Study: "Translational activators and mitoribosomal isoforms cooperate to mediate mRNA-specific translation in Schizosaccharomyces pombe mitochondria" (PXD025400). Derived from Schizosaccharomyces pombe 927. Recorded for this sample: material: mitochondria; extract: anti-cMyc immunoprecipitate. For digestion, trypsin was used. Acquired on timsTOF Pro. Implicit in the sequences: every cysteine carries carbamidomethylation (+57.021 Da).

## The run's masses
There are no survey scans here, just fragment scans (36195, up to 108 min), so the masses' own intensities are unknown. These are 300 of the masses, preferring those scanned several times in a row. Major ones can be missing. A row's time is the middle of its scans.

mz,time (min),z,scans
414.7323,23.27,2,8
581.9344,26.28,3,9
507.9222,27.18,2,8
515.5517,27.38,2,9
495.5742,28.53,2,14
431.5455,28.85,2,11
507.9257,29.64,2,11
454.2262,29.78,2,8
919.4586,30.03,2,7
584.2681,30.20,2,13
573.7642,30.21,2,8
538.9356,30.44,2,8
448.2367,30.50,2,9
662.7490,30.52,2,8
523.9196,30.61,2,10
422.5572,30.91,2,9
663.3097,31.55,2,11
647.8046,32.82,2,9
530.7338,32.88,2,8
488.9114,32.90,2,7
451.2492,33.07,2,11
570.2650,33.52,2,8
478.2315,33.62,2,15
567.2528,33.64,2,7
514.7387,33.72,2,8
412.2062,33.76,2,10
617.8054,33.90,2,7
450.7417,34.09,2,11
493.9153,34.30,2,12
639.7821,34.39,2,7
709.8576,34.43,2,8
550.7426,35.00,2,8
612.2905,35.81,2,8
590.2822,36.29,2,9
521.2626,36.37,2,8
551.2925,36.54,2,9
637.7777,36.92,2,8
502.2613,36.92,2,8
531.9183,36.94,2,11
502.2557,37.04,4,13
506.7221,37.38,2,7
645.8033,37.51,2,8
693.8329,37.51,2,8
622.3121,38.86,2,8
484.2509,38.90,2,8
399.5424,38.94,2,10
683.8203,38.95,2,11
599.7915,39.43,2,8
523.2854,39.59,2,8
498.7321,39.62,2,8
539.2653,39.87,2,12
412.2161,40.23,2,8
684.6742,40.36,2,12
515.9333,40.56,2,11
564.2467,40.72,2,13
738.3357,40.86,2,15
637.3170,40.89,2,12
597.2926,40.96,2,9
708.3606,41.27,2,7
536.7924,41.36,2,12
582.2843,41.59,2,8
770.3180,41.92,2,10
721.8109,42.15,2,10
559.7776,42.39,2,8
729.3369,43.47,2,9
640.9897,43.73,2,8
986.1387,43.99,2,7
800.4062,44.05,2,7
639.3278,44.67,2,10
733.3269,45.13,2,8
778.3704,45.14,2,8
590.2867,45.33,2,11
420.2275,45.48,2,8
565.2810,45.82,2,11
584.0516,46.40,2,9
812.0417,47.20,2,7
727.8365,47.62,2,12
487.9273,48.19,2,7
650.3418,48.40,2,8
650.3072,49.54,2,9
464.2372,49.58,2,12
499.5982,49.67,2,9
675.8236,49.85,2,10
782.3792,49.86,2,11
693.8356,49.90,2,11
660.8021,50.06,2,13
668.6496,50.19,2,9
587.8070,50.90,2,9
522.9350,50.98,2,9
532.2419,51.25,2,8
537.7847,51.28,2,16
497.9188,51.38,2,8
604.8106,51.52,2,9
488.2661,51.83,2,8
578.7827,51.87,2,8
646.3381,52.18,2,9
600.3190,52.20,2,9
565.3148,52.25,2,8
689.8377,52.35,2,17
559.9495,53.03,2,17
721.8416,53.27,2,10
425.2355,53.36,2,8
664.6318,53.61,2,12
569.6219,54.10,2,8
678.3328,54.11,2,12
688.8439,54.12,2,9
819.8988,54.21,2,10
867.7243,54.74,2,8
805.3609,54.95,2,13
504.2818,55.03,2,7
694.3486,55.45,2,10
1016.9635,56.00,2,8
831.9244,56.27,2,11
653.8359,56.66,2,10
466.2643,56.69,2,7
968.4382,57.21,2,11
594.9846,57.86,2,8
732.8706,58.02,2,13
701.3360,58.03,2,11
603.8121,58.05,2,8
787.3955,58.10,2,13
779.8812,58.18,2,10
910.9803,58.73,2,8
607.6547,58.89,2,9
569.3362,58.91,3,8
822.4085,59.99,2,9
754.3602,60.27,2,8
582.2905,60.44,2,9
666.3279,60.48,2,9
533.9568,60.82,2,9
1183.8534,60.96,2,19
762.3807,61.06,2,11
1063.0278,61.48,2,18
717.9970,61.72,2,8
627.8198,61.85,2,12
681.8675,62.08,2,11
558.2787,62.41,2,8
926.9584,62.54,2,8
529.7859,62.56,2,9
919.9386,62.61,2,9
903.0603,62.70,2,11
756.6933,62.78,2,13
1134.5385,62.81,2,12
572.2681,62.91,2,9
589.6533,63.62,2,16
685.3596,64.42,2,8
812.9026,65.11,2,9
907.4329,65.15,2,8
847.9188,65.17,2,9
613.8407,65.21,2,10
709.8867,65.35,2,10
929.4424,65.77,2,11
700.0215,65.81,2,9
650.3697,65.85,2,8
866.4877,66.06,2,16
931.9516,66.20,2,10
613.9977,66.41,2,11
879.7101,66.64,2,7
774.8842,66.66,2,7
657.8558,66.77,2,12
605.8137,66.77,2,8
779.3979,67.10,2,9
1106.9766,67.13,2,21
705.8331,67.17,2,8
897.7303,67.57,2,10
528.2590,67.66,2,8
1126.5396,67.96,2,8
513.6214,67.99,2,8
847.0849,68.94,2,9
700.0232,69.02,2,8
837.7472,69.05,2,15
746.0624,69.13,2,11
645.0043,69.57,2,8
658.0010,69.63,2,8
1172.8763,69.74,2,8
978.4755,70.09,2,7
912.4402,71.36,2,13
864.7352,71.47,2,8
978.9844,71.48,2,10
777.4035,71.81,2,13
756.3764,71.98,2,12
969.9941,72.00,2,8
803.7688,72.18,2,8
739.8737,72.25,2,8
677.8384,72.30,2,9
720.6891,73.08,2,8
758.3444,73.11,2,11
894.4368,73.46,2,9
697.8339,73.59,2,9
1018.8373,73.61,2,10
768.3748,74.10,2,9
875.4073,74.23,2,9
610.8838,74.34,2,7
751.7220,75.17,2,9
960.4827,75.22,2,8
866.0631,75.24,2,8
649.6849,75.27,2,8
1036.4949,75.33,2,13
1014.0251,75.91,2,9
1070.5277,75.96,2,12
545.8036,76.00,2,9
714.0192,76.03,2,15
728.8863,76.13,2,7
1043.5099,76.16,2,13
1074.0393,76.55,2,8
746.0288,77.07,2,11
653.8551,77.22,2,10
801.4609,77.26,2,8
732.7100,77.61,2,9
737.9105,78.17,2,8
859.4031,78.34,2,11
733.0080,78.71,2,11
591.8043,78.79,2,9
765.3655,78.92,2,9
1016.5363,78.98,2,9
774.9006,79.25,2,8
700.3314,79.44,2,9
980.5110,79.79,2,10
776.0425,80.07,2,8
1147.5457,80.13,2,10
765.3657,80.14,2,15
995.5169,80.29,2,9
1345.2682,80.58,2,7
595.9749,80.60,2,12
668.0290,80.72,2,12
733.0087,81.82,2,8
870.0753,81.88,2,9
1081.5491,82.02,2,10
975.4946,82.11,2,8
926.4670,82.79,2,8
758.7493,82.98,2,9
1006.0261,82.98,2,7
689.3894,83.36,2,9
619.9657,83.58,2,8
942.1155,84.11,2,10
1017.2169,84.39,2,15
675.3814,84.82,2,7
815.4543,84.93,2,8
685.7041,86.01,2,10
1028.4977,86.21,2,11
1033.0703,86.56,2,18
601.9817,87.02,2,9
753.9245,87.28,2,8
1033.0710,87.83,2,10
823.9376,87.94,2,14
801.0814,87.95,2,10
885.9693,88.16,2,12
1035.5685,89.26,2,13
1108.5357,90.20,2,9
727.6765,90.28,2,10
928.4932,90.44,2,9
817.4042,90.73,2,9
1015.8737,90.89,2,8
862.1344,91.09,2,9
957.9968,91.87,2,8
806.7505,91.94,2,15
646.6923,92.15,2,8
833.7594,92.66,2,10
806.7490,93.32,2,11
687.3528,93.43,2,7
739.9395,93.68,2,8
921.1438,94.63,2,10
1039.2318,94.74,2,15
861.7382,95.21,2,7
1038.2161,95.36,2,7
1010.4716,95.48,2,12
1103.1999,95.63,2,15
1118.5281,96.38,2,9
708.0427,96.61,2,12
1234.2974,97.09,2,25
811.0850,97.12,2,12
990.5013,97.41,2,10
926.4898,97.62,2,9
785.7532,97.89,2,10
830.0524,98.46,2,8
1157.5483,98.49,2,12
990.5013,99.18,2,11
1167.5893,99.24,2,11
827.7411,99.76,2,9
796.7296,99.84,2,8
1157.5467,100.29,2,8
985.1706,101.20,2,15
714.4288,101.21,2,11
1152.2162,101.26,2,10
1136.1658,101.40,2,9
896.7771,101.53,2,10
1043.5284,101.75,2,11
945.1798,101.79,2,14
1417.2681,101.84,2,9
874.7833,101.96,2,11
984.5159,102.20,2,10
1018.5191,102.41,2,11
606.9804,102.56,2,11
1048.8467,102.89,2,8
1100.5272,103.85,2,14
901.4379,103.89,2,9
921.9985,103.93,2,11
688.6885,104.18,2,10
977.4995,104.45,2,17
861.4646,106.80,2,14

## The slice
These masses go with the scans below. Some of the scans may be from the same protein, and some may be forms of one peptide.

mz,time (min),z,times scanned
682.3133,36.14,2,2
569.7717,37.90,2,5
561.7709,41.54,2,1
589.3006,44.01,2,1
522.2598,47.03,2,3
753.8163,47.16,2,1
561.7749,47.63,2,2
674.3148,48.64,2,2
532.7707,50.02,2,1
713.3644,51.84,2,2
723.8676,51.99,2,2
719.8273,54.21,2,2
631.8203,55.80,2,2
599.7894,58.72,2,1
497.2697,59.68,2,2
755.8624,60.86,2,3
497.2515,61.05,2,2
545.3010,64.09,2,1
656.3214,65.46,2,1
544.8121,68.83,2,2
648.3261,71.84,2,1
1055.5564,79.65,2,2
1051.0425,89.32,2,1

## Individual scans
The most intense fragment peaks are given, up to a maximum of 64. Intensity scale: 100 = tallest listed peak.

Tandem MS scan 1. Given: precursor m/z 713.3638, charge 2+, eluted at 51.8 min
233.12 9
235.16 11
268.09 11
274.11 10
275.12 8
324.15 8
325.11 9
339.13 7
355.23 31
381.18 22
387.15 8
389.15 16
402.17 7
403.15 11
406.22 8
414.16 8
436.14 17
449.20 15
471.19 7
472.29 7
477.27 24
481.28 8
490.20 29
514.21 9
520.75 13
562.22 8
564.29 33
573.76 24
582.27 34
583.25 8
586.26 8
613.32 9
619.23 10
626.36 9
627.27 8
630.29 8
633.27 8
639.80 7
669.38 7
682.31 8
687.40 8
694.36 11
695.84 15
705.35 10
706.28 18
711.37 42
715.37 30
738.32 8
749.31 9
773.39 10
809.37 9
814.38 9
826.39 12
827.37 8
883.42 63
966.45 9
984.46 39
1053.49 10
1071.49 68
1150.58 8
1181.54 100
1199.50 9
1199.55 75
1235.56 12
Top hit: ILQSTGDFSAATSK
Match probability: 0.99
From: Nuclear envelope protein ndc1 (cut11, O13961)
Assigned peaks:
355.23	b3
406.22	y4
477.27	y5
564.29	y6
711.37	y7
715.37	b7
809.37	y8-NH3
826.39	y8
883.42	y9
966.45	y10-H2O
984.46	y10
1053.49	y11-H2O
1071.49	y11
1181.54	y12-H2O
1199.55	y12

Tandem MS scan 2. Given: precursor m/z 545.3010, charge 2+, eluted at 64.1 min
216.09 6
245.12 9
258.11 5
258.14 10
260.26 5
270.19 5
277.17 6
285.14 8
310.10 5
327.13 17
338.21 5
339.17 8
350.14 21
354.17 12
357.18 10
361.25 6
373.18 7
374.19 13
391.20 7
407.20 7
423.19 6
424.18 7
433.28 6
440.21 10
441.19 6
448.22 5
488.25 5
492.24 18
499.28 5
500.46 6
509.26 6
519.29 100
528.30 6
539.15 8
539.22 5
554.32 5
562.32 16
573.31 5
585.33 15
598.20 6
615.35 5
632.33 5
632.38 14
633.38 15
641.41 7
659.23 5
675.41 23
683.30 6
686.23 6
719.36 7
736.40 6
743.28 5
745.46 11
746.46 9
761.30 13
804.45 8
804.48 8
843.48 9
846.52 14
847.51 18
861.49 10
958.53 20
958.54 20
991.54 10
Top hit: NETLIPFQK
Match probability: 0.99
From: ATP-dependent RNA helicase dbp2 (dbp2, P24782)
Assigned peaks:
258.14	y2-NH3
327.13	b3-H2O
373.18	int. PFQ
440.21	b4-H2O
441.19	b4-NH3
519.29	y4
615.35	y5-NH3
632.38	y5
745.46	y6
846.52	y7
958.53	y8-NH3

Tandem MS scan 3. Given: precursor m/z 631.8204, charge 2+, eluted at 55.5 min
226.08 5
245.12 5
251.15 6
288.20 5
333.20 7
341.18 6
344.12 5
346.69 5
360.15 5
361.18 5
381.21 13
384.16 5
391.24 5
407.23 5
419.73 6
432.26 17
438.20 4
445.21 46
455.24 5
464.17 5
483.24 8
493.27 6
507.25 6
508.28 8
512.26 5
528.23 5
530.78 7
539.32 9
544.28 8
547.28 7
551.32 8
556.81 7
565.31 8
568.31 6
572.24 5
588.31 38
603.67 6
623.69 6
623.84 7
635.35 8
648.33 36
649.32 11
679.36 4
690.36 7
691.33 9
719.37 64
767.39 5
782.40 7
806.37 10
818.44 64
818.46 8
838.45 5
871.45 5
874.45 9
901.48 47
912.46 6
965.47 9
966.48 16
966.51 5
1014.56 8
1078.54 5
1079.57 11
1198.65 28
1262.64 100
Top hit: SPIM(ox)VATDVASR
Match probability: 0.99
From: ATP-dependent RNA helicase dbp2 (dbp2, P24782)
Assigned peaks:
245.12	y2-NH3
381.21	b4-CH4SO
432.26	y4
445.21	b4
483.24	y9^2
530.78	y10-H2O^2
544.28	b5
547.28	y5
588.31	y11^2
648.33	y6
719.37	y7
767.39	b8-CH4SO
818.44	y8
901.48	y9-CH4SO
912.46	b9-H2O
965.47	y9
1014.56	y10-CH4SO
1078.54	y10
1262.64	precursor

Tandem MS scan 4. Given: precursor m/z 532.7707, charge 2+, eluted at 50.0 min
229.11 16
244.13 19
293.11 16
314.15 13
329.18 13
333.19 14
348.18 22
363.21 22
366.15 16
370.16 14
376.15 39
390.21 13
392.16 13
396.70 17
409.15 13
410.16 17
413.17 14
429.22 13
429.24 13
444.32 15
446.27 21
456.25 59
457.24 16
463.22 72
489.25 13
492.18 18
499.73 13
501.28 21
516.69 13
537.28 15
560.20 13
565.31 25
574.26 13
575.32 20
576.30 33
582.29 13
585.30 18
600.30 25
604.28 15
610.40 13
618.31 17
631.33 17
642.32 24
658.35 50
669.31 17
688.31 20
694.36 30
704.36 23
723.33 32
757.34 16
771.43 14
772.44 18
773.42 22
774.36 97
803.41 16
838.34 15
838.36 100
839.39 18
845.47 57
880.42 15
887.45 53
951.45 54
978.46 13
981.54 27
Top hit: LLDM(ox)LDSNK
Match probability: 0.99
From: ATP-dependent RNA helicase dbp2 (dbp2, P24782)
Assigned peaks:
244.13	y2-NH3
348.18	y3
376.15	int. LDM(ox)
463.22	y4
576.30	y5
723.33	y6
774.36	y7-CH4SO
838.36	y7
887.45	y8-CH4SO
951.45	y8

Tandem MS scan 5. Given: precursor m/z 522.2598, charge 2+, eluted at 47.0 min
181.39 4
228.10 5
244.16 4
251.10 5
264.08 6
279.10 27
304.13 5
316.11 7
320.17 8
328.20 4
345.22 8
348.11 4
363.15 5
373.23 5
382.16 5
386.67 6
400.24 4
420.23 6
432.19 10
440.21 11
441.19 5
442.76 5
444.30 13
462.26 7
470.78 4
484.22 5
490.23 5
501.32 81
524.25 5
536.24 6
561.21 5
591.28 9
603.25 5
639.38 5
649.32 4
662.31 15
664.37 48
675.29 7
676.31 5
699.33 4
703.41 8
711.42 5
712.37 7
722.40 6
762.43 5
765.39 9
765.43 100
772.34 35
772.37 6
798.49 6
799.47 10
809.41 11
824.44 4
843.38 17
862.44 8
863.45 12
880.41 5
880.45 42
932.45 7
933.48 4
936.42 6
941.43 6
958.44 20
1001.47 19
Top hit: YDTYGVVAR
Match probability: 0.99
From: Nuclear envelope protein ndc1 (cut11, O13961)
Assigned peaks:
251.10	a2
279.10	b2
328.20	y3-NH3
345.22	y3
444.30	y4
501.32	y5
664.37	y6
765.43	y7
862.44	y8-H2O
880.45	y8

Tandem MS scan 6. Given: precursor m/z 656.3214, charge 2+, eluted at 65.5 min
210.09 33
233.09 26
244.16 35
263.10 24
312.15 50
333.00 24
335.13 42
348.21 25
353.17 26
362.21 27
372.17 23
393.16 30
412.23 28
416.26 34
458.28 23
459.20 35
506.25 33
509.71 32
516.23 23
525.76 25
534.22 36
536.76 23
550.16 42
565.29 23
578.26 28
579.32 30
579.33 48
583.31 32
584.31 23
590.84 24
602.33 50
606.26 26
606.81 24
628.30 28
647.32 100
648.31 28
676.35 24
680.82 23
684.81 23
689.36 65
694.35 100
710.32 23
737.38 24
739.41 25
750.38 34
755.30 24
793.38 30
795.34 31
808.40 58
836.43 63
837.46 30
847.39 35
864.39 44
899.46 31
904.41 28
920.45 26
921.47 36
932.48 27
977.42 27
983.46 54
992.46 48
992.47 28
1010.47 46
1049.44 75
Top hit: QTVM(ox)FSATWPK
Match probability: 0.99
From: ATP-dependent RNA helicase dbp2 (dbp2, P24782)
Assigned peaks:
244.16	y2
312.15	b3-NH3
412.23	y3-H2O
459.20	b4-NH3
602.33	y5
606.26	b5-NH3
647.32	precursor-H2O^2
689.36	y6
710.32	b6
836.43	y7
864.39	b8-H2O
983.46	y8

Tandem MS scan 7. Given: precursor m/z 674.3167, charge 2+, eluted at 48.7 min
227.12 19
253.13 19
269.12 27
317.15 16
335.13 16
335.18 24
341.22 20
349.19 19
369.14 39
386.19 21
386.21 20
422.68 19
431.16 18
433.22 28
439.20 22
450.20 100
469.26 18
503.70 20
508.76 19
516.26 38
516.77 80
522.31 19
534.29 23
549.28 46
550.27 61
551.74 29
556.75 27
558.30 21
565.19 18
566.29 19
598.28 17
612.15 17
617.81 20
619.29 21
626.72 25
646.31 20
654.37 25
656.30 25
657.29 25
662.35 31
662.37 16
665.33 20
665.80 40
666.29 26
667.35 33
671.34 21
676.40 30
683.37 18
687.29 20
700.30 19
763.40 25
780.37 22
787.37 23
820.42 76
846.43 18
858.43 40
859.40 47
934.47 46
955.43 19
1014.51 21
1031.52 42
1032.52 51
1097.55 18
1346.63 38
Top hit: SNDPNGTLVDGMK
Match probability: 0.99
From: Nuclear envelope protein ndc1 (cut11, O13961)
Assigned peaks:
269.12	int. PNG
335.18	y3
386.21	int. NGTL
450.20	y4
516.26	y10^2
549.28	y5
662.35	y6
665.80	precursor-NH3^2
763.40	y7
820.42	y8
934.47	y9
1014.51	y10-NH3
1031.52	y10
1032.52	y10 isotope

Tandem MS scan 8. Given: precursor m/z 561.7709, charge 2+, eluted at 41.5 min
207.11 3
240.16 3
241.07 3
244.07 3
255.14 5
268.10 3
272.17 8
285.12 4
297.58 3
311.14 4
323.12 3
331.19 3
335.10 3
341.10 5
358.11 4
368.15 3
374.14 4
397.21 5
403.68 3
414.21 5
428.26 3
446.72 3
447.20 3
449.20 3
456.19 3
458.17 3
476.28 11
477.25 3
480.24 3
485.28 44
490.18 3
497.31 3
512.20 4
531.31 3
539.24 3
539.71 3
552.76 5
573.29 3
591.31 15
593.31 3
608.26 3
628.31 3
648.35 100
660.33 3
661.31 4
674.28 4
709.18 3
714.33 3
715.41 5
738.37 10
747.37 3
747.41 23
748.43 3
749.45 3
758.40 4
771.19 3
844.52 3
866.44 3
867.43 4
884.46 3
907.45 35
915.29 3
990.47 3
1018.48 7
Top hit: NTCVYGGVPR
Match probability: 0.99
From: ATP-dependent RNA helicase dbp2 (dbp2, P24782)
Assigned peaks:
272.17	y2
358.11	b3-H2O
428.26	y4
458.17	b4-NH3
485.28	y5
552.76	precursor-H2O^2
648.35	y6
747.41	y7
907.45	y8
990.47	y9-H2O

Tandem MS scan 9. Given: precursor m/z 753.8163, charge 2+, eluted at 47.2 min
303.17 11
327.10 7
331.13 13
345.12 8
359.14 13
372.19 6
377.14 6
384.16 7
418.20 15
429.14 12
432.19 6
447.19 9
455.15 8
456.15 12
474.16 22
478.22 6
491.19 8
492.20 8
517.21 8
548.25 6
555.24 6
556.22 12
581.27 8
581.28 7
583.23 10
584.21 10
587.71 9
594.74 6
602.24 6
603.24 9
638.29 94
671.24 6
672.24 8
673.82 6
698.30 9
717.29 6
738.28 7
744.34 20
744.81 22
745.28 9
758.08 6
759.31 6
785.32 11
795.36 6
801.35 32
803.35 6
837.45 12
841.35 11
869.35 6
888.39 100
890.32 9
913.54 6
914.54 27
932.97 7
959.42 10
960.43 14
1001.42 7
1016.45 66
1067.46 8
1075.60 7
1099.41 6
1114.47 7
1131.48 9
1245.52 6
Top hit: GGFNDGASYGYDQR
Match probability: 0.99
From: ATP-dependent RNA helicase dbp2 (dbp2, P24782)
Assigned peaks:
303.17	y2
359.14	b4-NH3
377.14	int. FND
418.20	y3
474.16	b5-NH3
491.19	b5
581.27	y4
638.29	y5
744.81	precursor-H2O^2
801.35	y6
841.35	a9
869.35	b9
888.39	y7
959.42	y8
1016.45	y9
1114.47	y10-NH3
1131.48	y10
1245.52	y11

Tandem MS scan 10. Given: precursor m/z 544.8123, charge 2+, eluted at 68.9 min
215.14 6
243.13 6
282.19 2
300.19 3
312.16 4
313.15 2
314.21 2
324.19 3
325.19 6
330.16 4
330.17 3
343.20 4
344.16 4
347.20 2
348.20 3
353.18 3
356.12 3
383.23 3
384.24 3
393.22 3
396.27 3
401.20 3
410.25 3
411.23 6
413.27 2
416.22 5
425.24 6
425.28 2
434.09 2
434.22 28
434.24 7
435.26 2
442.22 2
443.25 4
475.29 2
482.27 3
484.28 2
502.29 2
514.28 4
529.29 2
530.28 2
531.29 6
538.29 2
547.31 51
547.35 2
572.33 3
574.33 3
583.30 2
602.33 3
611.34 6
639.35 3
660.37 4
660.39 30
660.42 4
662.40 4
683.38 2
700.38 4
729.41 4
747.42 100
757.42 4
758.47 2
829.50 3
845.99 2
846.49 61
Top hit: ELVSILSEAK
Match probability: 0.99
From: ATP-dependent RNA helicase dbp2 (dbp2, P24782)
Assigned peaks:
215.14	a2
243.13	b2
314.21	a3
324.19	b3-H2O
330.17	y3-NH3
347.20	y3
401.20	int. LSEA
411.23	b4-H2O
413.27	int. LVSI
416.22	y4-H2O
434.22	y4
443.25	int. ILSE
529.29	y5-H2O
530.28	y5-NH3
547.31	y5
660.39	y6
729.41	y7-H2O
747.42	y7
846.49	y8

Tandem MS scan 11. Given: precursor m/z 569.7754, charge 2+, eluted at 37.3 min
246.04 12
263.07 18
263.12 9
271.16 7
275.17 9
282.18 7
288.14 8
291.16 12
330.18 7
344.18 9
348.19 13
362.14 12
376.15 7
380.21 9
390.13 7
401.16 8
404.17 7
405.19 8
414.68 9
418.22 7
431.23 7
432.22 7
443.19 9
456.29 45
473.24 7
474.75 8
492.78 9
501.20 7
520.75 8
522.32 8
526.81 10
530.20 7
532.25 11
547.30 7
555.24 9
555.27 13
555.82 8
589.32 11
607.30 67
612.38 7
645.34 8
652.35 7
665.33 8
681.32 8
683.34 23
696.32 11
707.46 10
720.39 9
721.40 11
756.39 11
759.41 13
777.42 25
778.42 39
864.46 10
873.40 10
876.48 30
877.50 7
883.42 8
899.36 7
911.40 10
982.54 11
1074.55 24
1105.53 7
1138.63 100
Top hit: DM(ox)VGISATGSGK
Match probability: 0.99
From: ATP-dependent RNA helicase dbp2 (dbp2, P24782)
Assigned peaks:
263.07	b2
291.16	y3
330.18	y4-H2O
348.19	y4
362.14	b3
380.21	y9-H2O^2
431.23	y5-H2O
532.25	b5
555.27	b6-CH4SO
607.30	y7
720.39	y8
759.41	y9-H2O
777.42	y9
876.48	y10

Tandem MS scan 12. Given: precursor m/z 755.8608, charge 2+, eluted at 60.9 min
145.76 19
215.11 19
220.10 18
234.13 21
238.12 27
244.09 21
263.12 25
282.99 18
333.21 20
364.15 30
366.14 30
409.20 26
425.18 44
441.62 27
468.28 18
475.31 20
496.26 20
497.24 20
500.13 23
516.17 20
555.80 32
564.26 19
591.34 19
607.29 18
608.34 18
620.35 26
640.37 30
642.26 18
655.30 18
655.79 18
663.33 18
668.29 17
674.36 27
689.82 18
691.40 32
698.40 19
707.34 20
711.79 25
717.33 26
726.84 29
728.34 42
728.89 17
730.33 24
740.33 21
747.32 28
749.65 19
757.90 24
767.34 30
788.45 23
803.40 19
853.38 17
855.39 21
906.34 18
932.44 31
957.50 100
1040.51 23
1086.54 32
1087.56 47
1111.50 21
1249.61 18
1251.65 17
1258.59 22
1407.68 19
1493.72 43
Top hit: NFYESDGPGANLVK
Match probability: 0.60
Close rivals: none of these (0.40)
From: ATP-dependent RNA helicase dbp2 (dbp2, P24782), if the peptide is right
Assigned peaks:
234.13	a2
425.18	b3
689.82	y13-H2O^2
957.50	y10
1086.54	y11
1249.61	y12

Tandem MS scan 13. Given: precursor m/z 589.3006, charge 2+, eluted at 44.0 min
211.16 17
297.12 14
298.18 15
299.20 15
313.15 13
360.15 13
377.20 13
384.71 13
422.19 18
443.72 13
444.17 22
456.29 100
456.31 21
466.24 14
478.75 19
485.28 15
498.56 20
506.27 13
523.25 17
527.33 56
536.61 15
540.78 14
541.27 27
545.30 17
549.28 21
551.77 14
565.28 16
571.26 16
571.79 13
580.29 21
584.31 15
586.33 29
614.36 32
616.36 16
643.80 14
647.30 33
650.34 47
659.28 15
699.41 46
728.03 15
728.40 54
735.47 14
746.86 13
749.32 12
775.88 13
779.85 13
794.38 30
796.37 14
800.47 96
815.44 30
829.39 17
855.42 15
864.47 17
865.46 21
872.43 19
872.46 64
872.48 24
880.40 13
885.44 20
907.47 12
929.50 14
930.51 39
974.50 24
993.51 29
Top hit: GFTGSNSAPLAR
Match probability: 0.99
From: ATP-dependent RNA helicase dbp2 (dbp2, P24782)
Assigned peaks:
456.29	y4
478.75	y10-NH3^2
527.33	y5
580.29	precursor-H2O^2
614.36	y6
728.40	y7
815.44	y8
872.46	y9

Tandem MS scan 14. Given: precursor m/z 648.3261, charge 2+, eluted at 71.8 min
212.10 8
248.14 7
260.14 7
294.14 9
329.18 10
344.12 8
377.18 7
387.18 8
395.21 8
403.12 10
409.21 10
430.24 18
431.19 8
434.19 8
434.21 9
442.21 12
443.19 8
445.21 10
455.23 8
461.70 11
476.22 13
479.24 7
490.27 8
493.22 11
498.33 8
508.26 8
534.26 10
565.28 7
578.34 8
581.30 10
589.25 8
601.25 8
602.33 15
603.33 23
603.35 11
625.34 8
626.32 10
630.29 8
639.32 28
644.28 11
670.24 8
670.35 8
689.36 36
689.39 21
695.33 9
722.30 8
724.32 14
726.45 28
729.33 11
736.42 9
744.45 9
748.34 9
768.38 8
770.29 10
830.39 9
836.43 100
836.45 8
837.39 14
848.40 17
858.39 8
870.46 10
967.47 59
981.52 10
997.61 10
Relative to scan 6, this peptide measures about 15.99 Da lighter. The peaks in common include that scan's y5, y6 and y7. Moved by the same mass: scan 6's y8 to 967.47.
Top hit: QTVMFSATWPK
Match probability: 0.99
From: ATP-dependent RNA helicase dbp2 (dbp2, P24782)
Assigned peaks:
212.10	b2-H2O
329.18	b3
430.24	y3
442.21	b4-H2O
602.33	y5
639.32	precursor-H2O^2
689.36	y6
836.43	y7
848.40	b8-H2O
967.47	y8

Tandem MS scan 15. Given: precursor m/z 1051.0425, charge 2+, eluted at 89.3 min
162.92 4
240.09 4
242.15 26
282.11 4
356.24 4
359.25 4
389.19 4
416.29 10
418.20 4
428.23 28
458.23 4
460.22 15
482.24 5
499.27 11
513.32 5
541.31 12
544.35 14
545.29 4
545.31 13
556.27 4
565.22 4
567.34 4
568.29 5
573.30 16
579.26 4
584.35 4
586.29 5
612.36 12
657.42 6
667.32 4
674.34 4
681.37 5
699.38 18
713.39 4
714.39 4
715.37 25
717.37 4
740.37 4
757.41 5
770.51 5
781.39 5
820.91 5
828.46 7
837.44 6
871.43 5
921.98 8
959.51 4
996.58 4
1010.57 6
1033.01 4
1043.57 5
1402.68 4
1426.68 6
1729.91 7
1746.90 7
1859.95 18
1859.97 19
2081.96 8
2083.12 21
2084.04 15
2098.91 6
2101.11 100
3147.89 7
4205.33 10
Top hit: LQWIASPNAYELPSLNER
Match probability: 0.90
From: Nuclear envelope protein ndc1 (cut11, O13961)
Assigned peaks:
242.15	b2
418.20	y3
428.23	b3
499.27	int. QWIA
541.31	b4
584.35	a5
612.36	b5
681.37	b6-H2O
699.38	b6
715.37	y6
828.46	y7
837.44	y15^2
1402.68	y12
1859.95	y16
Further peaks fit a co-eluting peptide: QIIQQEDSM(ox)LEIIQLVGK, 2+, precursor 1051.06. Ions: y4 416.29, y7 770.51, y15 1746.90, y16 1859.97

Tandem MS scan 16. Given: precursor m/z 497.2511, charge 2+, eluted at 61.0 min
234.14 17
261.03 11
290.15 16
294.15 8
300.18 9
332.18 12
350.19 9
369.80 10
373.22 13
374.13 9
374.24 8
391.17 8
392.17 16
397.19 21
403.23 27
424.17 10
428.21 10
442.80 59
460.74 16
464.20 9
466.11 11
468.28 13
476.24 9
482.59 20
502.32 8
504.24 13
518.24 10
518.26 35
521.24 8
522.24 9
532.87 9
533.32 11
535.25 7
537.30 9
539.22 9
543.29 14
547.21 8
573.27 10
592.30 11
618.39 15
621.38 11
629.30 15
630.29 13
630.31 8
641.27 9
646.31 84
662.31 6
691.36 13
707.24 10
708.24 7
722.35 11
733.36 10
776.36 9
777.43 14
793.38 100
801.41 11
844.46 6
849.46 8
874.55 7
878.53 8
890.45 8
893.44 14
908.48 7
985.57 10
Top hit: SIFQDIDR
Match probability: 0.99
From: Nuclear envelope protein ndc1 (cut11, O13961)
Assigned peaks:
290.15	y2
397.19	y6^2
403.23	y3
504.24	int. IFQD
518.26	y4
573.27	b5-H2O
629.30	y5-NH3
646.31	y5
776.36	y6-NH3
793.38	y6

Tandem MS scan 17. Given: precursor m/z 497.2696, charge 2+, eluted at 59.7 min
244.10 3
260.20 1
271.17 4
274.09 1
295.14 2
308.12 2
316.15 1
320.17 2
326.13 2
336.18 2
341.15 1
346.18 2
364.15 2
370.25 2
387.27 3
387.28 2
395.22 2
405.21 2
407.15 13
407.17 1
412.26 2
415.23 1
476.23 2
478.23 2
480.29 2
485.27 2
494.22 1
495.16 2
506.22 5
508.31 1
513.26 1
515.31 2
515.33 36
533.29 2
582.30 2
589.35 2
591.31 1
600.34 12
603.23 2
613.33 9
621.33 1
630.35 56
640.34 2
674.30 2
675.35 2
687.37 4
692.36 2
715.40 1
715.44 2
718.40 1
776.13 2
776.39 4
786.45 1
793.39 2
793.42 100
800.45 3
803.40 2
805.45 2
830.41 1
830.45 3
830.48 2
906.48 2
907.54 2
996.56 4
Top hit: SLYDQVIR
Match probability: 0.98
From: Nuclear envelope protein ndc1 (cut11, O13961)
Assigned peaks:
271.17	y2-NH3
346.18	b3-H2O
370.25	y3-NH3
387.27	y3
506.22	int. YDQV
515.33	y4
613.33	y5-NH3
630.35	y5
776.39	y6-NH3
793.42	y6

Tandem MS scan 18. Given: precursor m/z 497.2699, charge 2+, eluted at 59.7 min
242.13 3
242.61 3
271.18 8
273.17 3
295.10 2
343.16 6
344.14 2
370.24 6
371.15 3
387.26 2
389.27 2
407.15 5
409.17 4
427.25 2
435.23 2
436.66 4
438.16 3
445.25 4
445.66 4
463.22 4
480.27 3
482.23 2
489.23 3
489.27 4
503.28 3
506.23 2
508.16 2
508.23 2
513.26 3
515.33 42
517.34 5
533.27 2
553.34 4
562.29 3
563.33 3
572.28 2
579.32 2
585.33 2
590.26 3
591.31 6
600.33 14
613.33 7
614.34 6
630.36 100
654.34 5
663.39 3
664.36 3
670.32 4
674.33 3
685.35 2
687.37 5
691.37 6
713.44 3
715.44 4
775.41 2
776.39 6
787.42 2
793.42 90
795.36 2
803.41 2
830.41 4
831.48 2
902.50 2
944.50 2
Same precursor as scan 17 and at about the same time. Shared peaks include scan 17's y3, y4, y5 and y6.
Top hit: SLYDQVIR
Match probability: 0.98
From: Nuclear envelope protein ndc1 (cut11, O13961)
Assigned peaks:
271.18	y2-NH3
343.16	int. DQV
370.24	y3-NH3
387.26	y3
407.15	int. YDQ
445.25	y7-NH3^2
506.23	int. YDQV
515.33	y4
613.33	y5-NH3
630.36	y5
775.41	y6-H2O
776.39	y6-NH3
793.42	y6

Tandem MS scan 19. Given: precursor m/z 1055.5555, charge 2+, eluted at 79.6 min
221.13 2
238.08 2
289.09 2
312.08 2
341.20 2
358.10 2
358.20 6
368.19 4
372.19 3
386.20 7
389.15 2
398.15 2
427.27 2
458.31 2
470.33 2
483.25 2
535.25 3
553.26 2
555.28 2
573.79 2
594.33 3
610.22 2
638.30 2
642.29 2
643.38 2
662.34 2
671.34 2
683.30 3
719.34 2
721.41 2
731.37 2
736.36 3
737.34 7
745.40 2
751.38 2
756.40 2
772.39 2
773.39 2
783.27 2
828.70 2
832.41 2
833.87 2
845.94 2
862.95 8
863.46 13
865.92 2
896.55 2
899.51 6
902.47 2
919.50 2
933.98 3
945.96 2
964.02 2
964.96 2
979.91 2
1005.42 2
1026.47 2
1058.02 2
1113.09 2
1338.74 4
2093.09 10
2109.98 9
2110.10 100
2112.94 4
Top hit: QGSLPSTTPVNEGGISDIIPK
Match probability: 0.90
From: Nuclear envelope protein ndc1 (cut11, O13961)
Assigned peaks:
358.20	a4
368.19	b4-H2O
386.20	b4
470.33	y4
483.25	b5
553.26	b6-NH3
671.34	b7
772.39	b8
862.95	y17^2
863.46	y17^2 isotope
899.51	y9
919.50	y18^2
1338.74	y13
2110.10	precursor

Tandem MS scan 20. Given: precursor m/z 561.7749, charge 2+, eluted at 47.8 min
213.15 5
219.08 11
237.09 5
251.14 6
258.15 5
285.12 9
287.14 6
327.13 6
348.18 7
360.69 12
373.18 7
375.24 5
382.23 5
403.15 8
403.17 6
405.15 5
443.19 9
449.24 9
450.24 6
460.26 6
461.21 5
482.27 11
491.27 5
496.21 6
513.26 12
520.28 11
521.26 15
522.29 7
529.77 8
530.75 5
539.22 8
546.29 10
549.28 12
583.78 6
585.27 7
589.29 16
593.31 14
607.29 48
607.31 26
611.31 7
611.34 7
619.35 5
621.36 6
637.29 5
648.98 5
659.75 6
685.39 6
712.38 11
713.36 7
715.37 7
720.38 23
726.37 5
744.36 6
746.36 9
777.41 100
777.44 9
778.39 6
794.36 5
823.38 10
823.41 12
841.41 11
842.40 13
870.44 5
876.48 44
Compared with scan 11, this peptide measures about 16.00 Da lighter. Recurring here: that scan's y4, y7, y8, y9 and y10.
Top hit: DMVGISATGSGK
Match probability: 0.99
From: ATP-dependent RNA helicase dbp2 (dbp2, P24782)
Assigned peaks:
219.08	a2
348.18	y4
360.69	y8^2
403.17	b4
449.24	y5
520.28	y6
585.27	b6-H2O
589.29	y7-H2O
607.31	y7
720.38	y8
777.41	y9
876.48	y10

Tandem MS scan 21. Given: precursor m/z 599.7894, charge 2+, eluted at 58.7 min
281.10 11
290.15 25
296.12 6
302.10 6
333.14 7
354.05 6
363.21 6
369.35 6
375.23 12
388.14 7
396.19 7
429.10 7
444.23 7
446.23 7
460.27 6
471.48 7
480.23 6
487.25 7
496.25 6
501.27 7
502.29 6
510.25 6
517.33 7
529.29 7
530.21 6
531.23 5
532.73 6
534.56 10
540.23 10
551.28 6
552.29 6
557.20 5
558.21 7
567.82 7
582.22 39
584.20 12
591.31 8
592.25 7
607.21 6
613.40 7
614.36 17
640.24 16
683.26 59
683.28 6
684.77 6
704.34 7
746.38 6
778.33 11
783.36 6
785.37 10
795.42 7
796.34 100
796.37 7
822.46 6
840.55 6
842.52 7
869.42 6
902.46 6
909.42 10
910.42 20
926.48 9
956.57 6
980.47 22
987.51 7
Top hit: FAALLTSCCR
Match probability: 0.99
From: Nuclear envelope protein ndc1 (cut11, O13961)
Assigned peaks:
290.15	b3
582.22	y4
683.26	y5
778.33	y6-H2O
796.34	y6
909.42	y7
980.47	y8

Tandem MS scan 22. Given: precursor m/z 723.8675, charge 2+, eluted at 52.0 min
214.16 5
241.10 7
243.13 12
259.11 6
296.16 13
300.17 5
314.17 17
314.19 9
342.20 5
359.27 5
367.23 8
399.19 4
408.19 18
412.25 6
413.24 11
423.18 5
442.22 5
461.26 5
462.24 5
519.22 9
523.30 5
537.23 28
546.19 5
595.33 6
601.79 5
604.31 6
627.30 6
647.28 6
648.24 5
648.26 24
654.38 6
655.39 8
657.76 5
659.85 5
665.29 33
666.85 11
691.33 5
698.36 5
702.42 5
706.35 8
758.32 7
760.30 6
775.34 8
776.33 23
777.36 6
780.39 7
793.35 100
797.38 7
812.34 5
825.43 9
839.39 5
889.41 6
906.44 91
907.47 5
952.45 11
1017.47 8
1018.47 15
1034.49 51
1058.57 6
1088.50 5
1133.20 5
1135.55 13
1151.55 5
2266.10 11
Top hit: ELAVQIQQECTK
Match probability: 0.99
From: ATP-dependent RNA helicase dbp2 (dbp2, P24782)
Assigned peaks:
243.13	b2
296.16	b3-H2O
314.17	b3
408.19	y3
412.25	int. LAVQ
413.24	b4
519.22	y4-H2O
537.23	y4
546.19	int. QQEC
647.28	y5-H2O
648.26	y5-NH3
654.38	b6
665.29	y5
775.34	y6-H2O
776.33	y6-NH3
793.35	y6
889.41	y7-NH3
906.44	y7
1017.47	y8-NH3
1034.49	y8

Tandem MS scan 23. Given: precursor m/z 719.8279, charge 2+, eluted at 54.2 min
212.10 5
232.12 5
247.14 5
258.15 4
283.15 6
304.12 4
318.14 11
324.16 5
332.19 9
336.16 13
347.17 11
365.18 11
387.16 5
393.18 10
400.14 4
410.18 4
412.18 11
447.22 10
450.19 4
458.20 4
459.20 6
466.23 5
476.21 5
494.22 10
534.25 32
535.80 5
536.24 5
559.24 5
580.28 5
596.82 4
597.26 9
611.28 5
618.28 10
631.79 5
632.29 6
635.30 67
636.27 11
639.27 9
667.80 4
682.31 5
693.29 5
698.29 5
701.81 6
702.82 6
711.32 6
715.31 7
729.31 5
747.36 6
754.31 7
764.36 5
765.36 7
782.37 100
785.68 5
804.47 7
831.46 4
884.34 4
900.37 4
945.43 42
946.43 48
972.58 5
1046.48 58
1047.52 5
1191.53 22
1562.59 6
Top hit: GTAYTYFTSDNAK
Match probability: 0.99
From: ATP-dependent RNA helicase dbp2 (dbp2, P24782)
Assigned peaks:
212.10	b3-H2O
332.19	y3
336.16	int. TAY
365.18	a4
393.18	b4
412.18	int. TYF
447.22	y4
466.23	a5
476.21	b5-H2O
494.22	b5
534.25	y5
618.28	y6-NH3
631.79	y11-H2O^2
632.29	y11-H2O^2 isotope
635.30	y6
639.27	b6-H2O
682.31	y12-H2O^2
764.36	y7-H2O
782.37	y7
945.43	y8
946.43	y8 isotope
1046.48	y9
1191.53	y10-H2O

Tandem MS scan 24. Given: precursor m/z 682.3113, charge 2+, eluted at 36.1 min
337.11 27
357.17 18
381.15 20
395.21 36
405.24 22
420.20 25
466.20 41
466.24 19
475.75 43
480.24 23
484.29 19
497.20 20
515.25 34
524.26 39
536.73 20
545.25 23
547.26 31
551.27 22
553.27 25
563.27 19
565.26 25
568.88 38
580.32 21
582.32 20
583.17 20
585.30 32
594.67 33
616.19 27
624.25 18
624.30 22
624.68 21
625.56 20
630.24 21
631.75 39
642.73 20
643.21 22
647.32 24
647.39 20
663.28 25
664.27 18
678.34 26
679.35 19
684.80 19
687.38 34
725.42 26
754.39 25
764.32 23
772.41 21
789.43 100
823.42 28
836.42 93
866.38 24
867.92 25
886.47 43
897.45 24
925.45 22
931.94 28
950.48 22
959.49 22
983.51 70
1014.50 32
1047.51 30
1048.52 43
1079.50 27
Relative to scan 7, this peptide measures about 15.99 Da heavier. Moved by the same mass: scan 7's y4 to 466.20, y5 to 565.26, y6 to 678.34, y8 to 836.42, y9 to 950.48.
Top hit: SNDPNGTLVDGM(ox)K
Match probability: 0.99
From: Nuclear envelope protein ndc1 (cut11, O13961)
Assigned peaks:
466.20	y4
515.25	y10-H2O^2
524.26	y10^2
547.26	y5-H2O
565.26	y5
678.34	y6
836.42	y8
886.47	y9-CH4SO
950.48	y9
983.51	y10-CH4SO
1047.51	y10

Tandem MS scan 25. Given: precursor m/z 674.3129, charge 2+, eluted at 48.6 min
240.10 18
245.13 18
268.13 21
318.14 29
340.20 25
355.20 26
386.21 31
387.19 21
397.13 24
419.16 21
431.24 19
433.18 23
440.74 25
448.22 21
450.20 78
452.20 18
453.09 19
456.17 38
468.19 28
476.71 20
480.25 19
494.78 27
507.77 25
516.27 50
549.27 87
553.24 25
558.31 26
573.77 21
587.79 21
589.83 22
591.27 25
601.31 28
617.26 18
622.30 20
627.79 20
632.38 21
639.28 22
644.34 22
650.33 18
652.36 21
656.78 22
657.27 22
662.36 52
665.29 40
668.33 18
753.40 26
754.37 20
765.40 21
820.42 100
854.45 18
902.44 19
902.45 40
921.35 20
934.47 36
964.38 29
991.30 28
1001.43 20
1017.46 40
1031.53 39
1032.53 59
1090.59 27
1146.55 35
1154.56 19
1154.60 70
The same precursor as scan 7 and at about the same time. Shared peaks include scan 7's y4, y5, y6, y8, y9, y10 and y10^2.
Top hit: SNDPNGTLVDGMK
Match probability: 0.99
From: Nuclear envelope protein ndc1 (cut11, O13961)
Assigned peaks:
318.14	y3-NH3
386.21	int. NGTL
397.13	b4-NH3
433.18	y4-NH3
450.20	y4
516.27	y10^2
549.27	y5
573.77	y11^2
644.34	y6-H2O
662.36	y6
820.42	y8
934.47	y9
1031.53	y10
1146.55	y11

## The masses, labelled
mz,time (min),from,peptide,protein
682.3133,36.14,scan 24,SNDPNGTLVDGM(ox)K,cut11
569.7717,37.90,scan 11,DM(ox)VGISATGSGK,dbp2
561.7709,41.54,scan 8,NTCVYGGVPR,dbp2
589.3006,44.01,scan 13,GFTGSNSAPLAR,dbp2
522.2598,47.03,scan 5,YDTYGVVAR,cut11
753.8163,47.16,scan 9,GGFNDGASYGYDQR,dbp2
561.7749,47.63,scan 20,DMVGISATGSGK,dbp2
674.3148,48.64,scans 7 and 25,SNDPNGTLVDGMK,cut11
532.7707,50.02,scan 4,LLDM(ox)LDSNK,dbp2
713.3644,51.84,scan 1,ILQSTGDFSAATSK,cut11
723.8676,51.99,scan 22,ELAVQIQQECTK,dbp2
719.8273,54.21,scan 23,GTAYTYFTSDNAK,dbp2
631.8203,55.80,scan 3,SPIM(ox)VATDVASR,dbp2
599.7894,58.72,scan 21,FAALLTSCCR,cut11
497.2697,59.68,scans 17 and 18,SLYDQVIR,cut11
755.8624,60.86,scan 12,NFYESDGPGANLVK (uncertain),"dbp2, if the peptide is right"
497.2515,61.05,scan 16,SIFQDIDR,cut11
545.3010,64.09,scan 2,NETLIPFQK,dbp2
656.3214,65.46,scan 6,QTVM(ox)FSATWPK,dbp2
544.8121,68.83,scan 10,ELVSILSEAK,dbp2
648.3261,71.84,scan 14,QTVMFSATWPK,dbp2
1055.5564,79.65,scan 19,QGSLPSTTPVNEGGISDIIPK,cut11
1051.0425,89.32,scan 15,LQWIASPNAYELPSLNER,cut11

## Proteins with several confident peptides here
- Scans 1, 5, 7, 15, 16, 17, 18, 19, 21, 24 and 25: 8 peptides of Nuclear envelope protein ndc1 (cut11, O13961). These scans cover residues 136-153, 229-238, 296-308, 336-343, 368-381, 430-458 and 507-515 of its 601 residues.
- Scans 2, 3, 4, 6, 8, 9, 10, 11, 13, 14, 20, 22 and 23: 11 peptides of ATP-dependent RNA helicase dbp2 (dbp2, P24782). These scans cover residues 40-53, 76-84, 161-172, 206-217, 226-235, 256-264, 302-312, 420-431, 467-479, 483-492 and 536-547 of its 550 residues. Scan 12 may belong here too.